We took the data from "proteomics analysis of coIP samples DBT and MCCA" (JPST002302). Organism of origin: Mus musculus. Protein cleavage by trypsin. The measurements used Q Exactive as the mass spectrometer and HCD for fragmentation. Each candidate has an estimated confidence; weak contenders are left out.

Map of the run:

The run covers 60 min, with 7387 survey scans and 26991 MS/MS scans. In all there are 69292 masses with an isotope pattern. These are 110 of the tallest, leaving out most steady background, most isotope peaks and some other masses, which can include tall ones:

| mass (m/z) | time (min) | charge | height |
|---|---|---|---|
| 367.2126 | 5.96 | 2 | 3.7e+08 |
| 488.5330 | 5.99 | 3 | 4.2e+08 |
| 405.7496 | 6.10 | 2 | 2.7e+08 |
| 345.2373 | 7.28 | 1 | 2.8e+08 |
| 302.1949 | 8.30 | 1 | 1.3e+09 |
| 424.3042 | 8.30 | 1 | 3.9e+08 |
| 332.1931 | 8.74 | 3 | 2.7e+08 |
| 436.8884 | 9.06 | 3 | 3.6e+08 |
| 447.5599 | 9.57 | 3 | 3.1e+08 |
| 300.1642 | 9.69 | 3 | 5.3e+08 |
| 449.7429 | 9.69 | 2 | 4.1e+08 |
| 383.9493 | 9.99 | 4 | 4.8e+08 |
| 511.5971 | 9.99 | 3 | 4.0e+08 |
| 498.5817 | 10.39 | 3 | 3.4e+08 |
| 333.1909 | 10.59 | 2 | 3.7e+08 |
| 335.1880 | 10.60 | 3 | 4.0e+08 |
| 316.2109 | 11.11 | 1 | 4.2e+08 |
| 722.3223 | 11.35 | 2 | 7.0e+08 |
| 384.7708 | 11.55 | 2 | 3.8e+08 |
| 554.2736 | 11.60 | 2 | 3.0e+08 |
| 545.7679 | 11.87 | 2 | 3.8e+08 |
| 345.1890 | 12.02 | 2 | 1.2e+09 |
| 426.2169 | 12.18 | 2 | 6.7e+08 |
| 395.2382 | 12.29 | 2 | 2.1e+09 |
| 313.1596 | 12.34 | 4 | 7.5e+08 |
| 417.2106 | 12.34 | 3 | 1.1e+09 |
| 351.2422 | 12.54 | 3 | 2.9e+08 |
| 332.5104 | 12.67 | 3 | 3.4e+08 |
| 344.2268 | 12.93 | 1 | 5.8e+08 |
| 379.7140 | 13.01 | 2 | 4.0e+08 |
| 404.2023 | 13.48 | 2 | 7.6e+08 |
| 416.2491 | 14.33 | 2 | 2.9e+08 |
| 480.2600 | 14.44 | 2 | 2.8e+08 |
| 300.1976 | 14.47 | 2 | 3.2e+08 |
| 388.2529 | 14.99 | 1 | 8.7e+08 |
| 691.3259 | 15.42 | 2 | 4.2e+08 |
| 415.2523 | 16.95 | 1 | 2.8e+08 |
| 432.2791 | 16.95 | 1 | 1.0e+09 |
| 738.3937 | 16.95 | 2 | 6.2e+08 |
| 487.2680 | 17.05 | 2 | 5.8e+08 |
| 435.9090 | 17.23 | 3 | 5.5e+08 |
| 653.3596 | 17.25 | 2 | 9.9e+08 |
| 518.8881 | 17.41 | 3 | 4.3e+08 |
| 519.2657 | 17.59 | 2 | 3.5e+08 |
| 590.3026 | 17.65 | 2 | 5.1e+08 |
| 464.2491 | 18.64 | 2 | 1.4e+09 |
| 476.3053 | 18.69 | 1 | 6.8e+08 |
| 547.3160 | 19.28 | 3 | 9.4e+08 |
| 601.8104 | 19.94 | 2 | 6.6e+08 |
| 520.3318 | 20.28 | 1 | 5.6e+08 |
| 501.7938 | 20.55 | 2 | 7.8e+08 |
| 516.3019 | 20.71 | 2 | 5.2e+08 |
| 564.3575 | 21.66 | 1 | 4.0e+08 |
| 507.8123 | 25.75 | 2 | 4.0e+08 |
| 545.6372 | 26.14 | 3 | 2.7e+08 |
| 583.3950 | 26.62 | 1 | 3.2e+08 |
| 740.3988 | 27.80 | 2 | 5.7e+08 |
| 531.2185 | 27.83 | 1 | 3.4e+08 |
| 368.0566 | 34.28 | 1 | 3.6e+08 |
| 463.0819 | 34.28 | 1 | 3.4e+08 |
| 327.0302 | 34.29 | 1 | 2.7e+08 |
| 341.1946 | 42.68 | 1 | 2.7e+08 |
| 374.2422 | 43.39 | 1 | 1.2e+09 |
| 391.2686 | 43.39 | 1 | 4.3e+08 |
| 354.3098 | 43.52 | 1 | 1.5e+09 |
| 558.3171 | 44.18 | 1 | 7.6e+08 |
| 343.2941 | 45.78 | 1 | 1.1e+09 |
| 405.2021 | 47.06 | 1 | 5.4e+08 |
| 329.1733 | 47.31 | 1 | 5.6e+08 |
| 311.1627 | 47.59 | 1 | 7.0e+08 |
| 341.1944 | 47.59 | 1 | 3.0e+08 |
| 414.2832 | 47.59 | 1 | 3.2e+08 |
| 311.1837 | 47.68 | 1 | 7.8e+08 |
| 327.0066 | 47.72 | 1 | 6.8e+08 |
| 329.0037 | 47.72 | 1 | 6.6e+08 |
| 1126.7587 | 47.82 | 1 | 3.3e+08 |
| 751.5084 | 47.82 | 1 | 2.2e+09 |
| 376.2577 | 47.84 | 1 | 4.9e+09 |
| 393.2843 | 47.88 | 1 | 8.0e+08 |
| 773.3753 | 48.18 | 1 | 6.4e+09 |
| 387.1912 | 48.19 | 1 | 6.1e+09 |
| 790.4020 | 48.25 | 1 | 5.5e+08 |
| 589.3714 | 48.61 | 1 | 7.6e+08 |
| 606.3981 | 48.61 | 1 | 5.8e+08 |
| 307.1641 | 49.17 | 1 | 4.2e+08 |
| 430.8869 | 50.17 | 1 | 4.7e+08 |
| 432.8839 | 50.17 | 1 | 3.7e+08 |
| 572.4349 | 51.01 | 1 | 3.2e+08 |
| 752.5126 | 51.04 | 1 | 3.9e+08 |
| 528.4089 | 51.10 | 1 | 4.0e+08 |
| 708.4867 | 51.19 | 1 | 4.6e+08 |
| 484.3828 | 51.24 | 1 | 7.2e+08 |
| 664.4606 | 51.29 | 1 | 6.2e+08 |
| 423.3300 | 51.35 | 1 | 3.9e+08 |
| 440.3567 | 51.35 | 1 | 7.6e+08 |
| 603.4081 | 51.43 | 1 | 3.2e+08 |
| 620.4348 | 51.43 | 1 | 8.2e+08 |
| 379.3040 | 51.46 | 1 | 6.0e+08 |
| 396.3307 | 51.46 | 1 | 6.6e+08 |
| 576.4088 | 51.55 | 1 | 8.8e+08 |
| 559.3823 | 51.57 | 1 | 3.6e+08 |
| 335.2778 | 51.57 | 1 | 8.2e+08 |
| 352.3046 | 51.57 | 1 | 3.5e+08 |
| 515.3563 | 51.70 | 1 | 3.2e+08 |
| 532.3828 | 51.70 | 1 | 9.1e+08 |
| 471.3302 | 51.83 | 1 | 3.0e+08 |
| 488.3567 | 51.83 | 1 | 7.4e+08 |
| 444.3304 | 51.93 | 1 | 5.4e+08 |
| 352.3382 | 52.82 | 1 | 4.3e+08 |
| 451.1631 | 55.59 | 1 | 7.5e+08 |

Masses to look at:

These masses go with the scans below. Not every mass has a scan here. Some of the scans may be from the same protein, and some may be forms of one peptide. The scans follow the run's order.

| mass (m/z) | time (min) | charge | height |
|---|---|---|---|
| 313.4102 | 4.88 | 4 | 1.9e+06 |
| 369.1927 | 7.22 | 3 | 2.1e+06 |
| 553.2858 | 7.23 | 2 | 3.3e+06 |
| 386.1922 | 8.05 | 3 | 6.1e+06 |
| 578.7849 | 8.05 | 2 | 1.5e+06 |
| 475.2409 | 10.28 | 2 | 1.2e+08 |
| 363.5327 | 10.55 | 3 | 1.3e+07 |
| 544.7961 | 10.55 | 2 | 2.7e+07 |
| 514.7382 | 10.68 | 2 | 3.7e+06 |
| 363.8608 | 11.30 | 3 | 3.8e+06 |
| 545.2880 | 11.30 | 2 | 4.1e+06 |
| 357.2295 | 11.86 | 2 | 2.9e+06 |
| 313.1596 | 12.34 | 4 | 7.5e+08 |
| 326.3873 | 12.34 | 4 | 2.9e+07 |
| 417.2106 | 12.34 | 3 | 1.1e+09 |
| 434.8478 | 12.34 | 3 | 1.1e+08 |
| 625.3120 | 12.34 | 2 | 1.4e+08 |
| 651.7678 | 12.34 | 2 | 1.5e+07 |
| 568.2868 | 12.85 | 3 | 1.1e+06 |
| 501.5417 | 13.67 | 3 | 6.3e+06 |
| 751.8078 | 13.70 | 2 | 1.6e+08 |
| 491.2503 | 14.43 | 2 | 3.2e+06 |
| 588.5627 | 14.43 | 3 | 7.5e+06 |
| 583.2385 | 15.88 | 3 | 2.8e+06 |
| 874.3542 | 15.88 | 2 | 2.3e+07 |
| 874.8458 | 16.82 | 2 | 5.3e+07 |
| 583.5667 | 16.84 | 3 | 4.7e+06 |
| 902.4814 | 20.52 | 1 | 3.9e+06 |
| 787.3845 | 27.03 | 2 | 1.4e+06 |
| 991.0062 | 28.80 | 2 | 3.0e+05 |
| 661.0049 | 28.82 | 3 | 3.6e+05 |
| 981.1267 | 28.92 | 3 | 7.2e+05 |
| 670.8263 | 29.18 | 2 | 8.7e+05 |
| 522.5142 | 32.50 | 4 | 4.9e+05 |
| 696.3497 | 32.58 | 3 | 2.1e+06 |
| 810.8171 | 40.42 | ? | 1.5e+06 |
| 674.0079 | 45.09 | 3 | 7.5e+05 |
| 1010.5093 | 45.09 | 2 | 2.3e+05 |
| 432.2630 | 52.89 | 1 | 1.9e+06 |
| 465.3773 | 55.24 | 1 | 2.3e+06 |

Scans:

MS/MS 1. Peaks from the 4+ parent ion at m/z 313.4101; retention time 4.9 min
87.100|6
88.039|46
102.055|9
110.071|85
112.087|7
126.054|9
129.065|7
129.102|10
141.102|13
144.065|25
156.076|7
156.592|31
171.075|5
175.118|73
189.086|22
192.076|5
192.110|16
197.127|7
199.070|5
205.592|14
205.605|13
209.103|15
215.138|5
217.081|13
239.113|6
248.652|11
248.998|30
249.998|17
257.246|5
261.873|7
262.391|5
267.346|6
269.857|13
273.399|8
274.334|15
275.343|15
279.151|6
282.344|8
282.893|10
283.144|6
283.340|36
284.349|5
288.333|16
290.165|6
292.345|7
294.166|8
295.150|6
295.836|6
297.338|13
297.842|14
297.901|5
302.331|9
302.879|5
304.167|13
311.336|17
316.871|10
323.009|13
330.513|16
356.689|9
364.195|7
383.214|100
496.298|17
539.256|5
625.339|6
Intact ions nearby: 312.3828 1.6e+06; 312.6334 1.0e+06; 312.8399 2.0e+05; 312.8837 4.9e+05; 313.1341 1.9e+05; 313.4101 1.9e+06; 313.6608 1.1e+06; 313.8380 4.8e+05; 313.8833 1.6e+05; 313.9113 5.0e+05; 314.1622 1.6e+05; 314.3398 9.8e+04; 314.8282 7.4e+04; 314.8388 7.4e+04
Top candidate: DTHK[Carbamidomethyl]SEIAHR, low, 50% or DTH[Carbamidomethyl]KSEIAHR, very low, 20%
Positional isomers that this scan does not fully resolve.
From: Albumin (ALB, P02769, Bos taurus), a common contaminant, if the peptide is right
Peaks accounted for, assuming the first:
88.039	a1
102.055	imm. E
110.071	imm. H
112.087	imm. R-NH3
156.592	y2++
175.118	y1
189.086	a2
192.110	y3++
199.070	b2-H2O
209.103	internal AH
217.081	b2
239.113	internal TH
248.652	y4++
294.166	y2-H2O
295.150	y2-NH3
304.167	y5-H2O++
356.689	y6++
383.214	y3
496.298	y4
539.256	b4
625.339	y5

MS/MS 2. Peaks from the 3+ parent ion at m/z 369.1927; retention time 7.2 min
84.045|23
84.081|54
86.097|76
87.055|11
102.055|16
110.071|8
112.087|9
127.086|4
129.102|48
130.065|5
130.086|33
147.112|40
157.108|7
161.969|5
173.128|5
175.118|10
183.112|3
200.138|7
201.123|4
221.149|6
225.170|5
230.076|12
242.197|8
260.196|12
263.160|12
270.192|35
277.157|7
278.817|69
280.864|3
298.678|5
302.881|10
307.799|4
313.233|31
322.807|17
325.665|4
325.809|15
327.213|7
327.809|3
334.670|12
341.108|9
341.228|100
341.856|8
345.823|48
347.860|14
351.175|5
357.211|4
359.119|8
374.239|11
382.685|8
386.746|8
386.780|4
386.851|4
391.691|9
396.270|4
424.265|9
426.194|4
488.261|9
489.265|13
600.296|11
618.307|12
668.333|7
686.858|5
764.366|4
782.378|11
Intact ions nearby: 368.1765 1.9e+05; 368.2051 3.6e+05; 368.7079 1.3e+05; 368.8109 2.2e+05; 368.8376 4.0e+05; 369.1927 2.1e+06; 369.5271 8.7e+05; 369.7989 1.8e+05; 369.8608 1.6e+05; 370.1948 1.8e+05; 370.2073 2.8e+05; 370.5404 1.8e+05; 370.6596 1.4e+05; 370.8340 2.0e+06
Top candidate: RLAM[Oxidation]EN[Deamidated]NIK, high, 95%
From: Lipoamide acyltransferase component of branched-chain alpha-keto acid dehydrogenase complex, mitochondrial (Dbt, P53395)
Peaks accounted for:
84.045	imm. E-H2O
84.081	imm. K-NH3
86.097	imm. L/I
87.055	imm. N
102.055	imm. E
112.087	imm. R-NH3
127.086	b2-NH3++
129.102	y1-H2O
130.086	y1-NH3
147.112	y1
230.076	internal N[Deamidated]N
242.197	a2
260.196	y2
270.192	b2
313.233	a3
341.108	internal EN[Deamidated]N-H2O
341.228	b3
347.860	precursor-CH4SO+++
357.211	y3-NH3
359.119	internal EN[Deamidated]N
374.239	y3
424.265	b4-CH4SO
488.261	b4
489.265	y4
600.296	y5-H2O
618.307	y5
668.333	b6-CH4SO
782.378	b7-CH4SO

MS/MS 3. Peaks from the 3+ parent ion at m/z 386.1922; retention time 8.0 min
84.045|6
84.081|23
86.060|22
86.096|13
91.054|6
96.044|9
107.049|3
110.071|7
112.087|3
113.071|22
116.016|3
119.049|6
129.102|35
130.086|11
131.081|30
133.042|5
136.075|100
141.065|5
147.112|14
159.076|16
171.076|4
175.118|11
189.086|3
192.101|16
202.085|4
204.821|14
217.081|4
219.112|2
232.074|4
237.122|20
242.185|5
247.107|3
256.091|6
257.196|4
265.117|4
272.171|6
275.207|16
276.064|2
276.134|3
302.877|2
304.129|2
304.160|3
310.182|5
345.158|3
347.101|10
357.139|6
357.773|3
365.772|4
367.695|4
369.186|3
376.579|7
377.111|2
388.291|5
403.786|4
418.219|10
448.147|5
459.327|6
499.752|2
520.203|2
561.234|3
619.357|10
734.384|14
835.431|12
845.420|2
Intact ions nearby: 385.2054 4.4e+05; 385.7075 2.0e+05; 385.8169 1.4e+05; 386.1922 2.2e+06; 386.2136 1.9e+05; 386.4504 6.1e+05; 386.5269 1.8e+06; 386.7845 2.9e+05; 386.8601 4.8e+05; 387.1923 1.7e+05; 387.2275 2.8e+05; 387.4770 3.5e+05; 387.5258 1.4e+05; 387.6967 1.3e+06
Top candidate: GTYTDC[Carbamidomethyl]AIKK, very high, 99%
From: Collagen alpha-1(VI) chain (Col6a1, Q04857)
Peaks accounted for:
84.081	imm. K-NH3
86.096	imm. L/I
129.102	y1-H2O
130.086	y1-NH3
131.081	a2
133.042	imm. C(cam)
136.075	imm. Y
141.065	b2-H2O
147.112	y1
159.076	b2
189.086	internal TD-CO
217.081	internal TD
232.074	internal C[Carbamidomethyl]A
237.122	internal TY-CO
242.185	internal IK
247.107	internal TY-H2O
257.196	y2-H2O
265.117	internal TY
275.207	y2
276.064	internal DC[Carbamidomethyl]
304.129	b3-H2O
310.182	y5++
345.158	internal C[Carbamidomethyl]AI
347.101	internal DC[Carbamidomethyl]A
367.695	y6++
377.111	internal TDC[Carbamidomethyl]
388.291	y3
418.219	y7++
448.147	internal TDC[Carbamidomethyl]A
459.327	y4
499.752	y8++
520.203	b5-H2O
619.357	y5
734.384	y6
835.431	y7

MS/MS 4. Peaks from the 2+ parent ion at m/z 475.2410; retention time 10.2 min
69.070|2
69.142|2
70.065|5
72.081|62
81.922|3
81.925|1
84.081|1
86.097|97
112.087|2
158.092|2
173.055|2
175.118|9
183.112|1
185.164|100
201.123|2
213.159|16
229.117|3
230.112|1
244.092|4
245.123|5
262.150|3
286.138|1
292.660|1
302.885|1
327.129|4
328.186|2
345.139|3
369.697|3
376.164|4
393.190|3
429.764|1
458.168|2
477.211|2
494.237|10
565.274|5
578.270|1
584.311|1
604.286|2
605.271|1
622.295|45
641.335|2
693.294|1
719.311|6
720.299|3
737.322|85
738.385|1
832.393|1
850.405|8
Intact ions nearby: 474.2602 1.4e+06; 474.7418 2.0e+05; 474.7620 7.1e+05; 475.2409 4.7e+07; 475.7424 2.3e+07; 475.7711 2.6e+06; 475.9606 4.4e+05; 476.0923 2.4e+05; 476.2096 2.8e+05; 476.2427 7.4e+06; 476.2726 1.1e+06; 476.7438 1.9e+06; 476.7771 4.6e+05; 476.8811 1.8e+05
Top candidate: VIDGATMSR, very high, 99%
From: Lipoamide acyltransferase component of branched-chain alpha-keto acid dehydrogenase complex, mitochondrial (Dbt, P53395)
Peaks accounted for:
72.081	imm. V
86.097	imm. L/I
112.087	imm. R-NH3
158.092	y1-NH3
173.055	internal DG
175.118	y1
185.164	a2
201.123	internal ID-CO
213.159	b2
229.117	internal ID
230.112	internal GAT
244.092	internal DGA
245.123	y2-NH3
262.150	y2
286.138	internal IDG
328.186	b3
345.139	internal DGAT
376.164	y3-NH3
393.190	y3
477.211	y4-NH3
494.237	y4
565.274	y5
604.286	y6-H2O
605.271	y6-NH3
622.295	y6
719.311	y7-H2O
720.299	y7-NH3
737.322	y7
832.393	y8-H2O
850.405	y8

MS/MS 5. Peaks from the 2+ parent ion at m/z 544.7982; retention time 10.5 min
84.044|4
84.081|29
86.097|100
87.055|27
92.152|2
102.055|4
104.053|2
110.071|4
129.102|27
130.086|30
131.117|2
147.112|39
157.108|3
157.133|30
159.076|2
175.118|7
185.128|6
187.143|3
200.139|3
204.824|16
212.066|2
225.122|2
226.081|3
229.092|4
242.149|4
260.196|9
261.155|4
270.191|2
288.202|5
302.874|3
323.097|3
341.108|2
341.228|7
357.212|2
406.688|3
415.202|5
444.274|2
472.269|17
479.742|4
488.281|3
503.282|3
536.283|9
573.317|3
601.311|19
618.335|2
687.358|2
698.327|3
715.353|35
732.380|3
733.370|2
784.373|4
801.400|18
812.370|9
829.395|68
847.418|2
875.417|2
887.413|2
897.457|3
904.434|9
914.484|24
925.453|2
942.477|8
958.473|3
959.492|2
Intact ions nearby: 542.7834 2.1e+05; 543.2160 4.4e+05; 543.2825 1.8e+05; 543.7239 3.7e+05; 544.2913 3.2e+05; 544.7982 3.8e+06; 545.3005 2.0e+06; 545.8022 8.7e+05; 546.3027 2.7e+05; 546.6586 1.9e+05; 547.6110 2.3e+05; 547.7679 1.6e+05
Relative to scan 2, this peptide measures about 16.97 Da lighter. Shared peaks include scan 2's b2, b3, y1 and y2.
Top candidate: RLAMENNIK, very high, 99%
From: Lipoamide acyltransferase component of branched-chain alpha-keto acid dehydrogenase complex, mitochondrial (Dbt, P53395)
Peaks accounted for:
84.044	imm. E-H2O
84.081	imm. K-NH3
86.097	imm. L/I
87.055	imm. N
102.055	imm. E
104.053	imm. M
129.102	y1-H2O
130.086	y1-NH3
147.112	y1
157.133	internal LA-CO
185.128	internal LA
229.092	internal NN
260.196	y2
270.191	b2
341.228	b3
357.212	y3-NH3
406.688	b7-NH3++
415.202	b7++
444.274	a4
472.269	b4
488.281	y4
536.283	precursor-NH3++
573.317	a5
601.311	b5
687.358	a6
698.327	b6-NH3
715.353	b6
801.400	a7
812.370	b7-NH3
829.395	b7
914.484	a8
925.453	b8-NH3
942.477	b8

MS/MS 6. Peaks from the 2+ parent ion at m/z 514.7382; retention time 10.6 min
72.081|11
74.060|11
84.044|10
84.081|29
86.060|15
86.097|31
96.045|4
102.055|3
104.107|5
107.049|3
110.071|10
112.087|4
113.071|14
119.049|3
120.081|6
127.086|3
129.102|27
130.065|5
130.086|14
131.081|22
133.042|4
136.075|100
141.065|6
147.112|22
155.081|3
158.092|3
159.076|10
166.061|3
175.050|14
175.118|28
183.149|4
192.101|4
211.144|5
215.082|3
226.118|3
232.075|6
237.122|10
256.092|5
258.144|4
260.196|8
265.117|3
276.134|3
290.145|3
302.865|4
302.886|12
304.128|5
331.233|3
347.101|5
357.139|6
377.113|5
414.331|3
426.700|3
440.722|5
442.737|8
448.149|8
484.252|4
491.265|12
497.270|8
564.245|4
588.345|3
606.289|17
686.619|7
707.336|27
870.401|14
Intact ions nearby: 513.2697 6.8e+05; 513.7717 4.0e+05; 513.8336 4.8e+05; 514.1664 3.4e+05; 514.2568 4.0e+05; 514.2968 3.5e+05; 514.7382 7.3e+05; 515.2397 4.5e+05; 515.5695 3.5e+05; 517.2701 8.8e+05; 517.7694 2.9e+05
Compared with scan 3, this peptide measures about 128.09 Da lighter. Recurring here: scan 3's b2 and y1. Shifted by that mass: scan 3's y3 to 260.196 (y2 here), y4 to 331.233 (y3 here), y5 to 491.265 (y4 here), y6 to 606.289 (y5 here), y7 to 707.336 (y6 here).
Top candidate: GTYTDC[Carbamidomethyl]AIK, very high, 99%
From: Collagen alpha-1(VI) chain (Col6a1, Q04857)
Peaks accounted for:
74.060	imm. T
84.081	imm. K-NH3
86.097	imm. L/I
129.102	y1-H2O
130.086	y1-NH3
131.081	a2
133.042	imm. C(cam)
136.075	imm. Y
141.065	b2-H2O
147.112	y1
159.076	b2
232.075	internal C[Carbamidomethyl]A
237.122	internal TY-CO
260.196	y2
265.117	internal TY
304.128	b3-H2O
331.233	y3
347.101	internal DC[Carbamidomethyl]A
377.113	internal TDC[Carbamidomethyl]
426.700	y7-H2O++
448.149	internal TDC[Carbamidomethyl]A
491.265	y4
606.289	y5
707.336	y6
870.401	y7

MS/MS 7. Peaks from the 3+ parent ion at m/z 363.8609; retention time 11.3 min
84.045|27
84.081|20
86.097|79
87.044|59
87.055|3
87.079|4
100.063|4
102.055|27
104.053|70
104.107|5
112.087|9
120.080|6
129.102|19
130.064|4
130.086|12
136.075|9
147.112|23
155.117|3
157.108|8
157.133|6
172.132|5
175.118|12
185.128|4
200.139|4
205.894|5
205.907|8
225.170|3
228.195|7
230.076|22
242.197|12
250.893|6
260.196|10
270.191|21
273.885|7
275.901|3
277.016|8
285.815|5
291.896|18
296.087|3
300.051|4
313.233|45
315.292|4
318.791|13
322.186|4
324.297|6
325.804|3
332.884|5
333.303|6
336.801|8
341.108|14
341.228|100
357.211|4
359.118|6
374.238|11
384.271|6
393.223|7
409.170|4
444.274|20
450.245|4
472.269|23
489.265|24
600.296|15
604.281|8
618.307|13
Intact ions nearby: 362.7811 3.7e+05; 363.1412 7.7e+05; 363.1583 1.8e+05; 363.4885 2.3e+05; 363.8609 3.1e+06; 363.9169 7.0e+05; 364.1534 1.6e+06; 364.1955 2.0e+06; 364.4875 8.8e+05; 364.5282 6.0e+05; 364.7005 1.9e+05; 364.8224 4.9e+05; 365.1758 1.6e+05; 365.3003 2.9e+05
Relative to scan 5, this peptide measures about 0.98 Da heavier. Recurring here: that scan's b2, b3, b4, y1 and y2. Shifted by that mass: that scan's y4 to 489.265.
Top candidate: RLAMEN[Deamidated]NIK, very high, 98%
From: Lipoamide acyltransferase component of branched-chain alpha-keto acid dehydrogenase complex, mitochondrial (Dbt, P53395)
Peaks accounted for:
84.045	imm. E-H2O
84.081	imm. K-NH3
86.097	imm. L/I
87.055	imm. N
102.055	imm. E
104.053	imm. M
112.087	imm. R-NH3
129.102	y1-H2O
130.086	y1-NH3
147.112	y1
157.133	internal LA-CO
185.128	internal LA
230.076	internal N[Deamidated]N
242.197	a2
260.196	y2
270.191	b2
313.233	a3
341.108	internal EN[Deamidated]N-H2O
341.228	b3
357.211	y3-NH3
359.118	internal EN[Deamidated]N
374.238	y3
444.274	a4
472.269	b4
489.265	y4
600.296	y5-H2O
618.307	y5

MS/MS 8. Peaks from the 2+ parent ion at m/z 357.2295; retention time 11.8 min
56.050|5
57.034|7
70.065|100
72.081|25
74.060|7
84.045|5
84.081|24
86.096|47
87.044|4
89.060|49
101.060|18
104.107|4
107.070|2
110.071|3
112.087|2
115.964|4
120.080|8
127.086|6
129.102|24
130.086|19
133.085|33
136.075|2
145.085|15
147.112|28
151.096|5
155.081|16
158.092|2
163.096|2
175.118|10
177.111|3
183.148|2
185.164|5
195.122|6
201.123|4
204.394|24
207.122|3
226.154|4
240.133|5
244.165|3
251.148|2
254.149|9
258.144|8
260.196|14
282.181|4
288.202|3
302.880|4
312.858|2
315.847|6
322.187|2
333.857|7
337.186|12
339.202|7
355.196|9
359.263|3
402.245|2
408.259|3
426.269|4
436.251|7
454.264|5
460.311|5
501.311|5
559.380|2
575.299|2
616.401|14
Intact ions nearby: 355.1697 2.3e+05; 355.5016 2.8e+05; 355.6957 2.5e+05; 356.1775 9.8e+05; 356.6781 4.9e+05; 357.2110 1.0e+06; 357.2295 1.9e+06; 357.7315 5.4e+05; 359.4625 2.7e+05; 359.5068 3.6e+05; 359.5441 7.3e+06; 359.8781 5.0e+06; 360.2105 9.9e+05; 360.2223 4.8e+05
Top candidate: PGVTVLK, very high, 99%
From: Myosin-binding protein C, cardiac-type (Mybpc3, Q3UIK0)
Peaks accounted for:
70.065	imm. P
72.081	imm. V
74.060	imm. T
84.081	imm. K-NH3
86.096	imm. L/I
127.086	a2
129.102	y1-H2O
130.086	y1-NH3
147.112	y1
155.081	b2
201.123	internal VT
226.154	a3
240.133	internal GVT-H2O
254.149	b3
258.144	internal GVT
260.196	y2
337.186	b4-H2O
355.196	b4
359.263	y3
426.269	a5
436.251	b5-H2O
454.264	b5
460.311	y4
559.380	y5
616.401	y6

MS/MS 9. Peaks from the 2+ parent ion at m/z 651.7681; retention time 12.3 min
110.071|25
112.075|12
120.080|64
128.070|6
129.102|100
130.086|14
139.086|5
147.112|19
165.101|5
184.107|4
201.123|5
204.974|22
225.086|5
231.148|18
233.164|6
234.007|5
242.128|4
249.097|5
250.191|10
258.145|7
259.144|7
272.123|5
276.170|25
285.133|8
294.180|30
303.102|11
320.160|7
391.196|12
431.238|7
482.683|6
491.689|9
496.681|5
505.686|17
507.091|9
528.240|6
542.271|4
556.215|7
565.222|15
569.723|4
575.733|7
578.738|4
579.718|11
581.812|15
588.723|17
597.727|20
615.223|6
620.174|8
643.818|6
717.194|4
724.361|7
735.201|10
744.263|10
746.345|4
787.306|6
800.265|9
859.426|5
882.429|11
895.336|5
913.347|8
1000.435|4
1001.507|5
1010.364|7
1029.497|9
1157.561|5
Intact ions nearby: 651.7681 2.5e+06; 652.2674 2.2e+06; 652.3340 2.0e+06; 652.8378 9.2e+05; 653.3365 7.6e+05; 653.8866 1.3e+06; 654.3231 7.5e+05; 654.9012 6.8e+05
Top candidate: FKDLGEEHFK + an iron(III) ion in place of three protons (+52.911 Da) (site open), high, 90%
From: Albumin (ALB, P02769, Bos taurus), a common contaminant
Peaks accounted for:
110.071	imm. H
120.080	imm. F
129.102	y1-H2O
130.086	y1-NH3
147.112	y1
259.144	b2-NH3
276.170	b2
294.180	y2
431.238	y3
542.271	y4-H2O
746.345	y6
859.426	y7

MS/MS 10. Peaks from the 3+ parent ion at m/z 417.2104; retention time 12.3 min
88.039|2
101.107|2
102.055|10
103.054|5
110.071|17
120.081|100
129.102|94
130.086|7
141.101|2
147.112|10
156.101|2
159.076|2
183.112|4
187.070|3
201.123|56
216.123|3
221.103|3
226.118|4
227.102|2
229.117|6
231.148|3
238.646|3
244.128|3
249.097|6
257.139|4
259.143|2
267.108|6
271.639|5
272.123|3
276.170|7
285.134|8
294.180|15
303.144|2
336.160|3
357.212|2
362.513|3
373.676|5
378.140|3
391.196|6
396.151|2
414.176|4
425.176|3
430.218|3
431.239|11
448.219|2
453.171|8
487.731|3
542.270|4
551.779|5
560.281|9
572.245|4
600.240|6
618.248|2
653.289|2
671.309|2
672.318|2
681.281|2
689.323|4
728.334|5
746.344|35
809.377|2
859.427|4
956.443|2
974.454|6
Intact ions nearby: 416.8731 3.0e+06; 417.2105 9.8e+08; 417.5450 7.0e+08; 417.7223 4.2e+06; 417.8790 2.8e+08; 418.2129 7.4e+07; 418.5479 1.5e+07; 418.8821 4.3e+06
Against scan 9, the neutral mass is about 52.91 Da lighter. Shared peaks include that scan's b2, y1, y2, y3, y6 and y7.
Top candidate: FKDLGEEHFK, very high, 99%
From: Albumin (ALB, P02769, Bos taurus), a common contaminant
Peaks accounted for:
88.039	imm. D
101.107	imm. K
102.055	imm. E
110.071	imm. H
120.081	imm. F
129.102	y1-H2O
130.086	y1-NH3
147.112	y1
159.076	internal GE-CO
187.070	internal GE
201.123	internal DL-CO
216.123	y3++
229.117	internal DL
244.128	b4-NH3++
249.097	internal EH-H2O
257.139	internal HF-CO
259.143	b2-NH3
267.108	internal EH
271.639	y4-H2O++
276.170	b2
285.134	internal HF
294.180	y2
336.160	y5-H2O++
357.212	internal KDL
373.676	y6++
378.140	internal EEH-H2O
391.196	b3
396.151	internal EEH
414.176	internal EHF
430.218	y7++
431.239	y3
453.171	internal GEEH
487.731	y8++
542.270	y4-H2O
551.779	y9++
560.281	y4
671.309	y5-H2O
689.323	y5
728.334	y6-H2O
746.344	y6
859.427	y7
956.443	b8
974.454	y8

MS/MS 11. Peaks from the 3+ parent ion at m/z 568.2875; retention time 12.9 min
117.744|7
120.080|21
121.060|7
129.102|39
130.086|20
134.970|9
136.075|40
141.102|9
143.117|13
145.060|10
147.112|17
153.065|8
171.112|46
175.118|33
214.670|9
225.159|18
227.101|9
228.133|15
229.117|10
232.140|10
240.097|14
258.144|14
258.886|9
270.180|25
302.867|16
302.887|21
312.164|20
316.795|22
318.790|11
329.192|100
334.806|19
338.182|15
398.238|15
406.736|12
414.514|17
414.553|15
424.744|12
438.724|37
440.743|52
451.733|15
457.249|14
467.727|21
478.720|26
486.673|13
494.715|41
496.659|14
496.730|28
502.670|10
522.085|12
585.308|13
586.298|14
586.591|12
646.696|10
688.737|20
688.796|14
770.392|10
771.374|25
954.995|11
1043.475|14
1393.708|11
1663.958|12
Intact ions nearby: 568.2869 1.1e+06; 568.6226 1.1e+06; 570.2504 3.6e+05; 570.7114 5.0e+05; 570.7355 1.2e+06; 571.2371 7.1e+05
Top candidate: VAVVQYSGQGQ[Deamidated]QQPGR, low, 45% or VAVVQYSGQGQQ[Deamidated]QPGR, very low, 25% or VAVVQYSGQ[Deamidated]GQQQPGR, very low, 25%
Positional isomers that this scan does not fully resolve.
From: Collagen alpha-1(VI) chain (Col6a1, Q04857)
Peaks accounted for, assuming the first:
136.075	imm. Y
143.117	a2
171.112	b2
175.118	y1
232.140	y2
270.180	b3
312.164	y3-NH3
329.192	y3
398.238	internal AVVQ
457.249	y4
585.308	y5
771.374	y7
1043.475	y10

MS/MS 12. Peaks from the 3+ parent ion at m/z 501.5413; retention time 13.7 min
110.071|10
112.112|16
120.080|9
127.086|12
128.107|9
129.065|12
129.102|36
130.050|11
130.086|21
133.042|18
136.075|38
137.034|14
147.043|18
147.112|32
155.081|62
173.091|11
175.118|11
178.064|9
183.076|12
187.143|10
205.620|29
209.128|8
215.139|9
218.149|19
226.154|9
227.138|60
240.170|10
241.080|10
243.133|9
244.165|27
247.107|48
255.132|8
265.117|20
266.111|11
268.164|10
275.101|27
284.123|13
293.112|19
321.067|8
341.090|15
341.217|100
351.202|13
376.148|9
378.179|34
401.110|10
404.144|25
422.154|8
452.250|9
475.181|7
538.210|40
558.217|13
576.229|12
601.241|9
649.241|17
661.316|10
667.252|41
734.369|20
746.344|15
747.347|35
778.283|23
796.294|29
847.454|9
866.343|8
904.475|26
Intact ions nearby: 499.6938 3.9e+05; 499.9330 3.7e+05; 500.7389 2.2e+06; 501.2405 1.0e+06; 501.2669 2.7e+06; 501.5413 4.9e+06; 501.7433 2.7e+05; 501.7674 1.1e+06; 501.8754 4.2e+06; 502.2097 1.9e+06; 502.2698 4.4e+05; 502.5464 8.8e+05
Top candidate: EYEATLEEC[Carbamidomethyl]C[Carbamidomethyl]AK, very high, 99%
From: Albumin (ALB, P02769, Bos taurus), a common contaminant
Peaks accounted for:
129.102	y1-H2O
130.086	y1-NH3
133.042	imm. C(cam)
136.075	imm. Y
147.112	y1
218.149	y2
265.117	a2
275.101	b2-H2O
293.112	b2
378.179	y3
404.144	b3-H2O
422.154	b3
475.181	b4-H2O
538.210	y4
576.229	b5-H2O
649.241	y5-H2O
667.252	y5
778.283	y6-H2O
796.294	y6

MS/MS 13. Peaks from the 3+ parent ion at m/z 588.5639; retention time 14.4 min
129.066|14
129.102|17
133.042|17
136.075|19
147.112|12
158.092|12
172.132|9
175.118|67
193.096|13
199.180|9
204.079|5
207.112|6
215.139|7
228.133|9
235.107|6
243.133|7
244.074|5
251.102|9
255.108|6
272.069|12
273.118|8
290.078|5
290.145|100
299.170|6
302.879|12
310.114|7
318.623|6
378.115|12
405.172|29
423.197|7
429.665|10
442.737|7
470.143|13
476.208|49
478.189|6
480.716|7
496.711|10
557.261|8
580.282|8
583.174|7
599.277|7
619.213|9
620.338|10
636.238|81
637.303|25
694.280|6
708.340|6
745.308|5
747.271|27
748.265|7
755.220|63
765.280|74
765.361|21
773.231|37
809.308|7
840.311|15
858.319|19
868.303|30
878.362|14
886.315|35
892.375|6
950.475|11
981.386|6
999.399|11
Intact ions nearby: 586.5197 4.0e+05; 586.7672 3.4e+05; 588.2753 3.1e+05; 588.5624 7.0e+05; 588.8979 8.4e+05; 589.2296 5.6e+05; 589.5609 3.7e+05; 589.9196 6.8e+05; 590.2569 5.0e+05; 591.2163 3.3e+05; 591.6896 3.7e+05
Top candidate: no reliable match

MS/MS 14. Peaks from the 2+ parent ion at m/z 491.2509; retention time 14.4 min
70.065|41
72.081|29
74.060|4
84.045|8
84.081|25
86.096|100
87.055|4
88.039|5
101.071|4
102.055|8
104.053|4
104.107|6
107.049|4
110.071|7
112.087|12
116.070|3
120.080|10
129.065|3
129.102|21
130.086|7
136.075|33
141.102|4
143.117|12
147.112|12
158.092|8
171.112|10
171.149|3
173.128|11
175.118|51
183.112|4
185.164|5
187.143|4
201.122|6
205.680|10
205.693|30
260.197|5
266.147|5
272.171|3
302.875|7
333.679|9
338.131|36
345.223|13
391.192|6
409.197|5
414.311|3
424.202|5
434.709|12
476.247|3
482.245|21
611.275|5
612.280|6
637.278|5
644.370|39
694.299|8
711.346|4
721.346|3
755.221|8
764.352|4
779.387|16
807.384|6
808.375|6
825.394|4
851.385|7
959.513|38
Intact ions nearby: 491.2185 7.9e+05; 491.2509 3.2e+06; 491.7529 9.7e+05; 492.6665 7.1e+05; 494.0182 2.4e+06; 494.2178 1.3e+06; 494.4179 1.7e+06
Top candidate: LSDIGEGIR with a sodium ion in place of a proton (+21.982 Da); the site is not settled, high, 90%
From: Lipoamide acyltransferase component of branched-chain alpha-keto acid dehydrogenase complex, mitochondrial (Dbt, P53395)
Peaks accounted for:
84.045	imm. E-H2O
86.096	imm. L/I
102.055	imm. E
112.087	imm. R-NH3
143.117	internal IG-CO
158.092	y1-NH3
171.112	internal IG
173.128	a2
175.118	y1
183.112	b2-H2O
201.122	b2
266.147	y5++
338.131	b3
345.223	y3
391.192	y7++
434.709	y8++
482.245	precursor-H2O++
637.278	b6
644.370	y6
694.299	b7
764.352	y7-NH3
779.387	a8
807.384	b8
851.385	y8-NH3

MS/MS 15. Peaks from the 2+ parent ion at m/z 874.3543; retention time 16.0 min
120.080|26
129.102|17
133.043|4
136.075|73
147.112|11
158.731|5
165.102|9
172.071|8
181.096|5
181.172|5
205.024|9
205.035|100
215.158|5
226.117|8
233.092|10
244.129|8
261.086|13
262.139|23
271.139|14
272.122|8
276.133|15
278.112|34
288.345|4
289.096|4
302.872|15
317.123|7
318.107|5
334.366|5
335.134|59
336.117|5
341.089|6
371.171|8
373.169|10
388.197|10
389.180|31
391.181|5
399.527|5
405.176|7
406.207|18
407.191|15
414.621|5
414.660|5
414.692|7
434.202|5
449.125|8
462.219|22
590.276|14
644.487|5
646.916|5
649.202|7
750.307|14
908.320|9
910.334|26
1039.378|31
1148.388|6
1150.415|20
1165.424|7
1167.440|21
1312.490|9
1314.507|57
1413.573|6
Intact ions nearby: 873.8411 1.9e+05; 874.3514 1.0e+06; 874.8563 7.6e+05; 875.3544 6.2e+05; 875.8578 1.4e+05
Top candidate: YNGVFQEC[Carbamidomethyl]C[Carbamidomethyl]QAEDK, very high, 99%
From: Albumin (ALB, P02769, Bos taurus), a common contaminant
Peaks accounted for:
120.080	imm. F
129.102	y1-H2O
133.043	imm. C(cam)
136.075	imm. Y
147.112	y1
172.071	internal NG
244.129	y2-H2O
261.086	b2-NH3
262.139	y2
271.139	internal NGV
276.133	internal FQ
278.112	b2
289.096	internal C[Carbamidomethyl]Q
317.123	b3-H2O
318.107	b3-NH3
335.134	b3
373.169	y3-H2O
391.181	y3
405.176	internal FQE
406.207	a4
434.202	b4
449.125	internal C[Carbamidomethyl]C[Carbamidomethyl]Q
462.219	y4
590.276	y5
750.307	y6
910.334	y7
1039.378	y8
1150.415	y9-NH3
1167.440	y9
1314.507	y10
1413.573	y11

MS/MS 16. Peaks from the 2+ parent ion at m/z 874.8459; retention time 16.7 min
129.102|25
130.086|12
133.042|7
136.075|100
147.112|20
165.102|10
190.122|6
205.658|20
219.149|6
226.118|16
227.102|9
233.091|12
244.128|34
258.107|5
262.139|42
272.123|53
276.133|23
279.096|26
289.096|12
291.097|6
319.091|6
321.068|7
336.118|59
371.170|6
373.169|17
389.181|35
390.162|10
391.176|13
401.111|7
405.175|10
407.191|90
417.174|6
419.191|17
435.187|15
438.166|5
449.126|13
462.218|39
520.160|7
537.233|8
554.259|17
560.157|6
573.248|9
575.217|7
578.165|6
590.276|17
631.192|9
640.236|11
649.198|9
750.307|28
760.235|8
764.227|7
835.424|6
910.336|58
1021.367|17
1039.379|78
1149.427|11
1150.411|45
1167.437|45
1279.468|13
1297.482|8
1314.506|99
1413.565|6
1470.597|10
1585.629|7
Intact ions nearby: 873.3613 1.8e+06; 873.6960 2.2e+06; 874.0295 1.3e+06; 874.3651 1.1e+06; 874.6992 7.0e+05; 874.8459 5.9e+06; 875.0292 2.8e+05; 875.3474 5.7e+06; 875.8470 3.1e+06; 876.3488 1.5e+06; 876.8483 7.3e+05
Against scan 15, this peptide measures about 0.98 Da heavier. The peaks in common include that scan's y4, y5, y6, y7, y8, y9, y10 and y11. Shifted by that mass: that scan's b2 to 279.096, b3 to 336.118, b4 to 435.187.
Top candidate: YN[Deamidated]GVFQEC[Carbamidomethyl]C[Carbamidomethyl]QAEDK, very high, 98%
From: Albumin (ALB, P02769, Bos taurus), a common contaminant
Peaks accounted for:
129.102	y1-H2O
130.086	y1-NH3
133.042	imm. C(cam)
136.075	imm. Y
147.112	y1
244.128	y2-H2O
258.107	internal QE
262.139	y2
272.123	internal N[Deamidated]GV
276.133	internal FQ
279.096	b2
289.096	internal C[Carbamidomethyl]Q
319.091	b3-NH3
321.068	internal C[Carbamidomethyl]C[Carbamidomethyl]
336.118	b3
373.169	y3-H2O
405.175	internal FQE
407.191	a4
417.174	b4-H2O
419.191	internal N[Deamidated]GVF
435.187	b4
449.126	internal C[Carbamidomethyl]C[Carbamidomethyl]Q
462.218	y4
520.160	internal C[Carbamidomethyl]C[Carbamidomethyl]QA
573.248	y5-NH3
575.217	y9-H2O++
578.165	internal QEC[Carbamidomethyl]C[Carbamidomethyl]
590.276	y5
750.307	y6
910.336	y7
1021.367	y8-H2O
1039.379	y8
1149.427	y9-H2O
1150.411	y9-NH3
1167.437	y9
1297.482	y10-NH3
1314.506	y10
1413.565	y11
1470.597	y12
1585.629	y13

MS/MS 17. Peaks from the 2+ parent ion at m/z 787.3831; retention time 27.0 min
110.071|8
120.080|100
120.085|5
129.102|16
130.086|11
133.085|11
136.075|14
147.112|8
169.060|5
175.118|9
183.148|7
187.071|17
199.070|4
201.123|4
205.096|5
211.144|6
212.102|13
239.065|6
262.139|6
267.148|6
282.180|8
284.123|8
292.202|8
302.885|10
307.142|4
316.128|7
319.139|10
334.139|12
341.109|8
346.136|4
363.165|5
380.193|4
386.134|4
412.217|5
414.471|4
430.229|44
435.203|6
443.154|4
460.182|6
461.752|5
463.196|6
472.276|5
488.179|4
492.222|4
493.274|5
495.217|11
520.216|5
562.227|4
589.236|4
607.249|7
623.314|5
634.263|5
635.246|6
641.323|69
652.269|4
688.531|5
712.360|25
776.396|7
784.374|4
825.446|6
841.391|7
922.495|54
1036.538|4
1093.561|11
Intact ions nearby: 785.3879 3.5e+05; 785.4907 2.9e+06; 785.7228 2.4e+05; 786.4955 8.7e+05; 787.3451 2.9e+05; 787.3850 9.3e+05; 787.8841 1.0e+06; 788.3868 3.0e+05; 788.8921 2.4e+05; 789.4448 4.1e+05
Top candidate: EGFFGNPLAPNPADK, very high, 99%
From: Laminin subunit gamma-1 (Lamc1, P02468)
Peaks accounted for:
120.080	imm. F
129.102	y1-H2O
130.086	y1-NH3
147.112	y1
169.060	b2-H2O
183.148	internal PL-CO
187.071	b2
205.096	internal GF
211.144	internal PL
212.102	internal NP
262.139	y2
282.180	internal PLA
284.123	internal PAD
316.128	b3-H2O
319.139	internal FGN
334.139	b3
380.193	internal APNP
412.217	y4-H2O
430.229	y4
461.752	y9++
463.196	b4-H2O
493.274	internal PLAPN
495.217	internal PNPAD
520.216	b5-H2O
623.314	y6-H2O
634.263	b6-H2O
635.246	b6-NH3
641.323	y6
652.269	b6
712.360	y7
825.446	y8
922.495	y9
1036.538	y10
1093.561	y11

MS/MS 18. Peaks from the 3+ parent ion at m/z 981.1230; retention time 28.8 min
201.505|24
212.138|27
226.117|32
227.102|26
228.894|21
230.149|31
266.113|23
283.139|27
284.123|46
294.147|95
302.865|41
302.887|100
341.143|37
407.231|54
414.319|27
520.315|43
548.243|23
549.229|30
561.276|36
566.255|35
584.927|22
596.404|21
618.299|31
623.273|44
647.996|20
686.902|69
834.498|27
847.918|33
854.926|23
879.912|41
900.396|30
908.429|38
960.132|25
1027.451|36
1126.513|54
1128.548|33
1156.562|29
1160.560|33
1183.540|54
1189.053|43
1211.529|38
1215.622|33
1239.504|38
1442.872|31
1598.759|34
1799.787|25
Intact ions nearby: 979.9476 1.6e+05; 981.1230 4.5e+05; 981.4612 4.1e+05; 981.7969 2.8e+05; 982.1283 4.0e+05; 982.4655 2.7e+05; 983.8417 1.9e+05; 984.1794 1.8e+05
Top candidate: GPEGPQGPP[Oxidation]GHVGPP[Oxidation]GPDEC[Carbamidomethyl]EILDIIM[Oxidation]K, very low, 30%
From: Collagen alpha-1(VI) chain (Col6a1, Q04857), if the peptide is right
Peaks accounted for:
226.117	internal PQ
227.102	internal PE
230.149	y2-CH4SO
266.113	b3-H2O
283.139	internal GPQ
284.123	b3
294.147	y2
341.143	b4
407.231	y3
520.315	y4
548.243	b6-H2O
549.229	b6-NH3
561.276	internal PP[Oxidation]GHVG
566.255	b6
623.273	b7
847.918	y15-CH4SO++
879.912	y15++
908.429	y16++
1027.451	b11
1126.513	b12
1183.540	b13
1211.529	b24++
1215.622	y10-CH4SO

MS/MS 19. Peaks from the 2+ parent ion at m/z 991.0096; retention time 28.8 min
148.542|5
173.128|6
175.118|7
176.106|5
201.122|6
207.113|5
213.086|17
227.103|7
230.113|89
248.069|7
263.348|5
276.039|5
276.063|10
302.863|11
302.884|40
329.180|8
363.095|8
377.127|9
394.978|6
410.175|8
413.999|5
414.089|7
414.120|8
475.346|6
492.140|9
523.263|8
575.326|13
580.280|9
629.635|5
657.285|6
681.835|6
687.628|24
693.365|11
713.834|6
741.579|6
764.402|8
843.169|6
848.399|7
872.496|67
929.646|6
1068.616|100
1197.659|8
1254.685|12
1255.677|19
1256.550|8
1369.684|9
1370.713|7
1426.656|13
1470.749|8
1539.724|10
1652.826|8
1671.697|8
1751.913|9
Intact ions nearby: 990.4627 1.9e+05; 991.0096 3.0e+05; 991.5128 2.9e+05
Top candidate: ASHNIGIAM[Oxidation]DTELGLIVPN, very high, 99%
From: Lipoamide acyltransferase component of branched-chain alpha-keto acid dehydrogenase complex, mitochondrial (Dbt, P53395)
Peaks accounted for:
213.086	y2-NH3
230.113	y2
329.180	y3
410.175	b4
523.263	b5
580.280	b6
693.365	b7
713.834	b14++
764.402	b8
1256.550	b12
1426.656	b14
1539.724	b15
1652.826	b16
1751.913	b17

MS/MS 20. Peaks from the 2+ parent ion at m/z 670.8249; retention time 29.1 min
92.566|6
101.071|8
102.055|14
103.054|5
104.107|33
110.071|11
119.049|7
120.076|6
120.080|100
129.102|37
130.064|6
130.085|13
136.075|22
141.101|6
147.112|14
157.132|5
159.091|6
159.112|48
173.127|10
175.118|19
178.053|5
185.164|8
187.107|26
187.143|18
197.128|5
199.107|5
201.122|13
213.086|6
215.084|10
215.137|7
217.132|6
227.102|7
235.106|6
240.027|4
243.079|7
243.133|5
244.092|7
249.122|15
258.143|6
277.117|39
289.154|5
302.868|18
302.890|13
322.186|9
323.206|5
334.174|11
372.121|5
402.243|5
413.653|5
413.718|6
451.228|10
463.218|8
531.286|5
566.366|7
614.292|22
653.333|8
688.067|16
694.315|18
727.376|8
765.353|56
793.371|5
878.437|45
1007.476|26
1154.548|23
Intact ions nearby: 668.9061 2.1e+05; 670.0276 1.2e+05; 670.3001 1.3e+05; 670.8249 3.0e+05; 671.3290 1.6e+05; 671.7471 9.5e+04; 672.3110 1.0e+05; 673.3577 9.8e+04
Top candidate: SVFEIAM[Dioxidation]ELNR, high, 90%
From: Lipoamide acyltransferase component of branched-chain alpha-keto acid dehydrogenase complex, mitochondrial (Dbt, P53395)
Peaks accounted for:
102.055	imm. E
120.080	imm. F
159.112	a2
175.118	y1
187.107	b2
215.137	internal EI-CO
243.133	internal EI
249.122	internal FE-CO
277.117	internal FE
334.174	b3
402.243	y3
463.218	b4
531.286	y4
694.315	y5
765.353	y6
878.437	y7
1007.476	y8
1154.548	y9

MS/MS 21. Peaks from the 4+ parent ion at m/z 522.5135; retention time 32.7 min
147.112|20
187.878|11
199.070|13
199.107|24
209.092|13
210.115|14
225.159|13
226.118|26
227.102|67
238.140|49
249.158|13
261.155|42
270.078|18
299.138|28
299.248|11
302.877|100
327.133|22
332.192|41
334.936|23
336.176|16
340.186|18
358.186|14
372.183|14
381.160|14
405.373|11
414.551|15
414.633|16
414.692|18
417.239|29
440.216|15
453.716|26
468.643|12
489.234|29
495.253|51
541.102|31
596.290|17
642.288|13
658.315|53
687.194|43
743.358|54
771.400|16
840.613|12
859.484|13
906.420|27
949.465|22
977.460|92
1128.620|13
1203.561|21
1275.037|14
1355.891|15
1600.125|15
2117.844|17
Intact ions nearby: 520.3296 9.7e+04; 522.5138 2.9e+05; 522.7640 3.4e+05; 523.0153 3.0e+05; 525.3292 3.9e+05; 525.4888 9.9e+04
Top candidate: [Acetyl]-RHPYFYAPELLYYANK, high, 85%
From: Albumin (ALB, P02769, Bos taurus), a common contaminant
Peaks accounted for:
147.112	y1
261.155	y2
332.192	y3
336.176	b2
340.186	internal PEL
372.183	b5++
440.216	internal LYY
453.716	b6++
489.234	b7++
495.253	y4
596.290	b4
642.288	internal PYFYA
658.315	y5
743.358	b5
771.400	y6
906.420	b6
949.465	a7
977.460	b7
1203.561	b9

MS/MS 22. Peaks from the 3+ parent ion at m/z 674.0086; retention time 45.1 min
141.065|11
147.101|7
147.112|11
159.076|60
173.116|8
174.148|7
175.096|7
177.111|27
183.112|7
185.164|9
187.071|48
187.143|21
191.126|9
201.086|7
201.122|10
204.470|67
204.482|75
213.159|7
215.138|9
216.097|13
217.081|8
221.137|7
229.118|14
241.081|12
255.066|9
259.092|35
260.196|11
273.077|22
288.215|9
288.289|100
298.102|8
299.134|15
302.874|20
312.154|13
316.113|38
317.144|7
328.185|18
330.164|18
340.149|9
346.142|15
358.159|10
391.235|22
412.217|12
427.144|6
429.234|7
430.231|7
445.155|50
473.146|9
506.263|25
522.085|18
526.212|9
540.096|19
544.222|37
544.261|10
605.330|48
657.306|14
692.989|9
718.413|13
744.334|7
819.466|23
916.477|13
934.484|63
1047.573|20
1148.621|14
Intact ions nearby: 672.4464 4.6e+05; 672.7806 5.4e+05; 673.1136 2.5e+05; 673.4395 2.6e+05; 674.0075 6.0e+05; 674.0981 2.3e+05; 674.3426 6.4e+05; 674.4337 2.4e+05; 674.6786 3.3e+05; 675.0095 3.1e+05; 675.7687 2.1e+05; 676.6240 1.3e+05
Top candidate: DAEEVISQTIDTIVDMIK, very high, 99%
From: Collagen alpha-1(VI) chain (Col6a1, Q04857)
Peaks accounted for:
147.112	y1
159.076	a2
183.112	internal IS-H2O
185.164	internal VI-CO
187.071	b2
187.143	internal TI-CO
201.086	internal AE
201.122	internal IS
213.159	internal VI
215.138	internal TI
216.097	internal SQ
217.081	internal DT
229.118	internal EV
241.081	internal EE-H2O
259.092	internal EE
260.196	y2
298.102	b3-H2O
299.134	internal SQT-H2O
312.154	internal TID-H2O
316.113	b3
317.144	internal SQT
328.185	internal IVD
330.164	internal TID
340.149	internal EEV-H2O
346.142	internal VDM
358.159	internal EEV
391.235	y3
427.144	b4-H2O
429.234	internal EVIS
430.231	internal ISQT
445.155	b4
506.263	y4
526.212	b5-H2O
544.222	b5
605.330	y5
657.306	b6
718.413	y6
744.334	b7
819.466	y7
916.477	y8-H2O
934.484	y8
1047.573	y9
1148.621	y10

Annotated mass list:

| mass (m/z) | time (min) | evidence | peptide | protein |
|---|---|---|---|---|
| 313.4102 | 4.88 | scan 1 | DTHK[Carbamidomethyl]SEIAHR (uncertain) | ALB of Bos taurus, a contaminant, if the peptide is right |
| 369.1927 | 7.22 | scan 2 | RLAM[Oxidation]EN[Deamidated]NIK | Dbt |
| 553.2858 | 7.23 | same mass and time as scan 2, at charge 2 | RLAM[Oxidation]EN[Deamidated]NIK | Dbt |
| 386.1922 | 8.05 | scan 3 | GTYTDC[Carbamidomethyl]AIKK | Col6a1 |
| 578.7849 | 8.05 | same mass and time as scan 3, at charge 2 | GTYTDC[Carbamidomethyl]AIKK | Col6a1 |
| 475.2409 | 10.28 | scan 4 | VIDGATMSR | Dbt |
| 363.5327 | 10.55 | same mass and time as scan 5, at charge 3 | RLAMENNIK | Dbt |
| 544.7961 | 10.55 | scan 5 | RLAMENNIK | Dbt |
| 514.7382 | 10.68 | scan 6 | GTYTDC[Carbamidomethyl]AIK | Col6a1 |
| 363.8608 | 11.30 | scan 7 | RLAMEN[Deamidated]NIK | Dbt |
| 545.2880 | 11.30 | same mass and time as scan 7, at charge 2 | RLAMEN[Deamidated]NIK | Dbt |
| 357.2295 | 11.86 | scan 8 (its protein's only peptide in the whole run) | PGVTVLK | Mybpc3 (rests on one peptide) |
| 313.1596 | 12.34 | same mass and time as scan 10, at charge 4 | FKDLGEEHFK | ALB of Bos taurus, a contaminant |
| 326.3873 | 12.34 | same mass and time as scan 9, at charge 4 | FKDLGEEHFK, carrying an iron(III) ion in place of three protons (+52.911 Da) at an undetermined site | ALB of Bos taurus, a contaminant |
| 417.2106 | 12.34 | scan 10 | FKDLGEEHFK | ALB of Bos taurus, a contaminant |
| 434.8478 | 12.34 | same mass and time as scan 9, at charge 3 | FKDLGEEHFK plus an iron(III) ion in place of three protons (+52.911 Da), site not determined | ALB of Bos taurus, a contaminant |
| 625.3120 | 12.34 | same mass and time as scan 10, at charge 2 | FKDLGEEHFK | ALB of Bos taurus, a contaminant |
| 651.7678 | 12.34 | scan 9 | FKDLGEEHFK with an iron(III) ion in place of three protons (+52.911 Da); the site is not settled | ALB of Bos taurus, a contaminant |
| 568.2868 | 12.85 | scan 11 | VAVVQYSGQGQ[Deamidated]QQPGR (site uncertain) | Col6a1 |
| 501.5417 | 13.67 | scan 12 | EYEATLEEC[Carbamidomethyl]C[Carbamidomethyl]AK | ALB of Bos taurus, a contaminant |
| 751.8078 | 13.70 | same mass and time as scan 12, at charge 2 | EYEATLEEC[Carbamidomethyl]C[Carbamidomethyl]AK | ALB of Bos taurus, a contaminant |
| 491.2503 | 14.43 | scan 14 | LSDIGEGIR + a sodium ion in place of a proton (+21.982 Da) (site open) | Dbt |
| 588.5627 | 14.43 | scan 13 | unlabelled | - |
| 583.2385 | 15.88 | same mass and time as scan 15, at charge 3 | YNGVFQEC[Carbamidomethyl]C[Carbamidomethyl]QAEDK | ALB of Bos taurus, a contaminant |
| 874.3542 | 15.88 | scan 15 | YNGVFQEC[Carbamidomethyl]C[Carbamidomethyl]QAEDK | ALB of Bos taurus, a contaminant |
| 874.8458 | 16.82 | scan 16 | YN[Deamidated]GVFQEC[Carbamidomethyl]C[Carbamidomethyl]QAEDK | ALB of Bos taurus, a contaminant |
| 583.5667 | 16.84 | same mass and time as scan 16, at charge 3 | YN[Deamidated]GVFQEC[Carbamidomethyl]C[Carbamidomethyl]QAEDK | ALB of Bos taurus, a contaminant |
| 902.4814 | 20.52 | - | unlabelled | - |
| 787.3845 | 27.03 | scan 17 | EGFFGNPLAPNPADK | Lamc1 |
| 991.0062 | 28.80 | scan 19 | ASHNIGIAM[Oxidation]DTELGLIVPN | Dbt |
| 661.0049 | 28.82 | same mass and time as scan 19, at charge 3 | ASHNIGIAM[Oxidation]DTELGLIVPN | Dbt |
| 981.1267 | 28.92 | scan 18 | GPEGPQGPP[Oxidation]GHVGPP[Oxidation]GPDEC[Carbamidomethyl]EILDIIM[Oxidation]K (only a guess) | Col6a1, if the peptide is right |
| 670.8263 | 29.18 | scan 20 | SVFEIAM[Dioxidation]ELNR | Dbt |
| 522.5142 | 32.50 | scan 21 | [Acetyl]-RHPYFYAPELLYYANK | ALB of Bos taurus, a contaminant |
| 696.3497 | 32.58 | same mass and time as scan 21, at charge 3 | [Acetyl]-RHPYFYAPELLYYANK | ALB of Bos taurus, a contaminant |
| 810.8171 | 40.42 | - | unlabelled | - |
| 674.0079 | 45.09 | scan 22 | DAEEVISQTIDTIVDMIK | Col6a1 |
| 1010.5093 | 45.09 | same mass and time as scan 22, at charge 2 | DAEEVISQTIDTIVDMIK | Col6a1 |
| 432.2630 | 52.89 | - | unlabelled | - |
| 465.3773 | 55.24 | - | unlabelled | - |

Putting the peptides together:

- Scans 2, 4, 5, 7, 14, 19 and 20: 5 peptides of Lipoamide acyltransferase component of branched-chain alpha-keto acid dehydrogenase complex, mitochondrial (Dbt, P53395). These scans cover residues 69-77, 179-187, 340-358, 366-376 and 454-462 of its 482 residues.
- Scans 3, 6, 11 and 22: 4 peptides of Collagen alpha-1(VI) chain (Col6a1, Q04857). These scans cover residues 125-134, 222-239 and 870-885 of its 1025 residues. Scan 18 may belong here too.
- Scans 9, 10, 12, 15, 16 and 21: 4 peptides of Albumin (ALB, P02769, Bos taurus), a common contaminant. These scans cover residues 35-44, 168-197 and 375-386 of its 607 residues. Scan 1 may belong here too.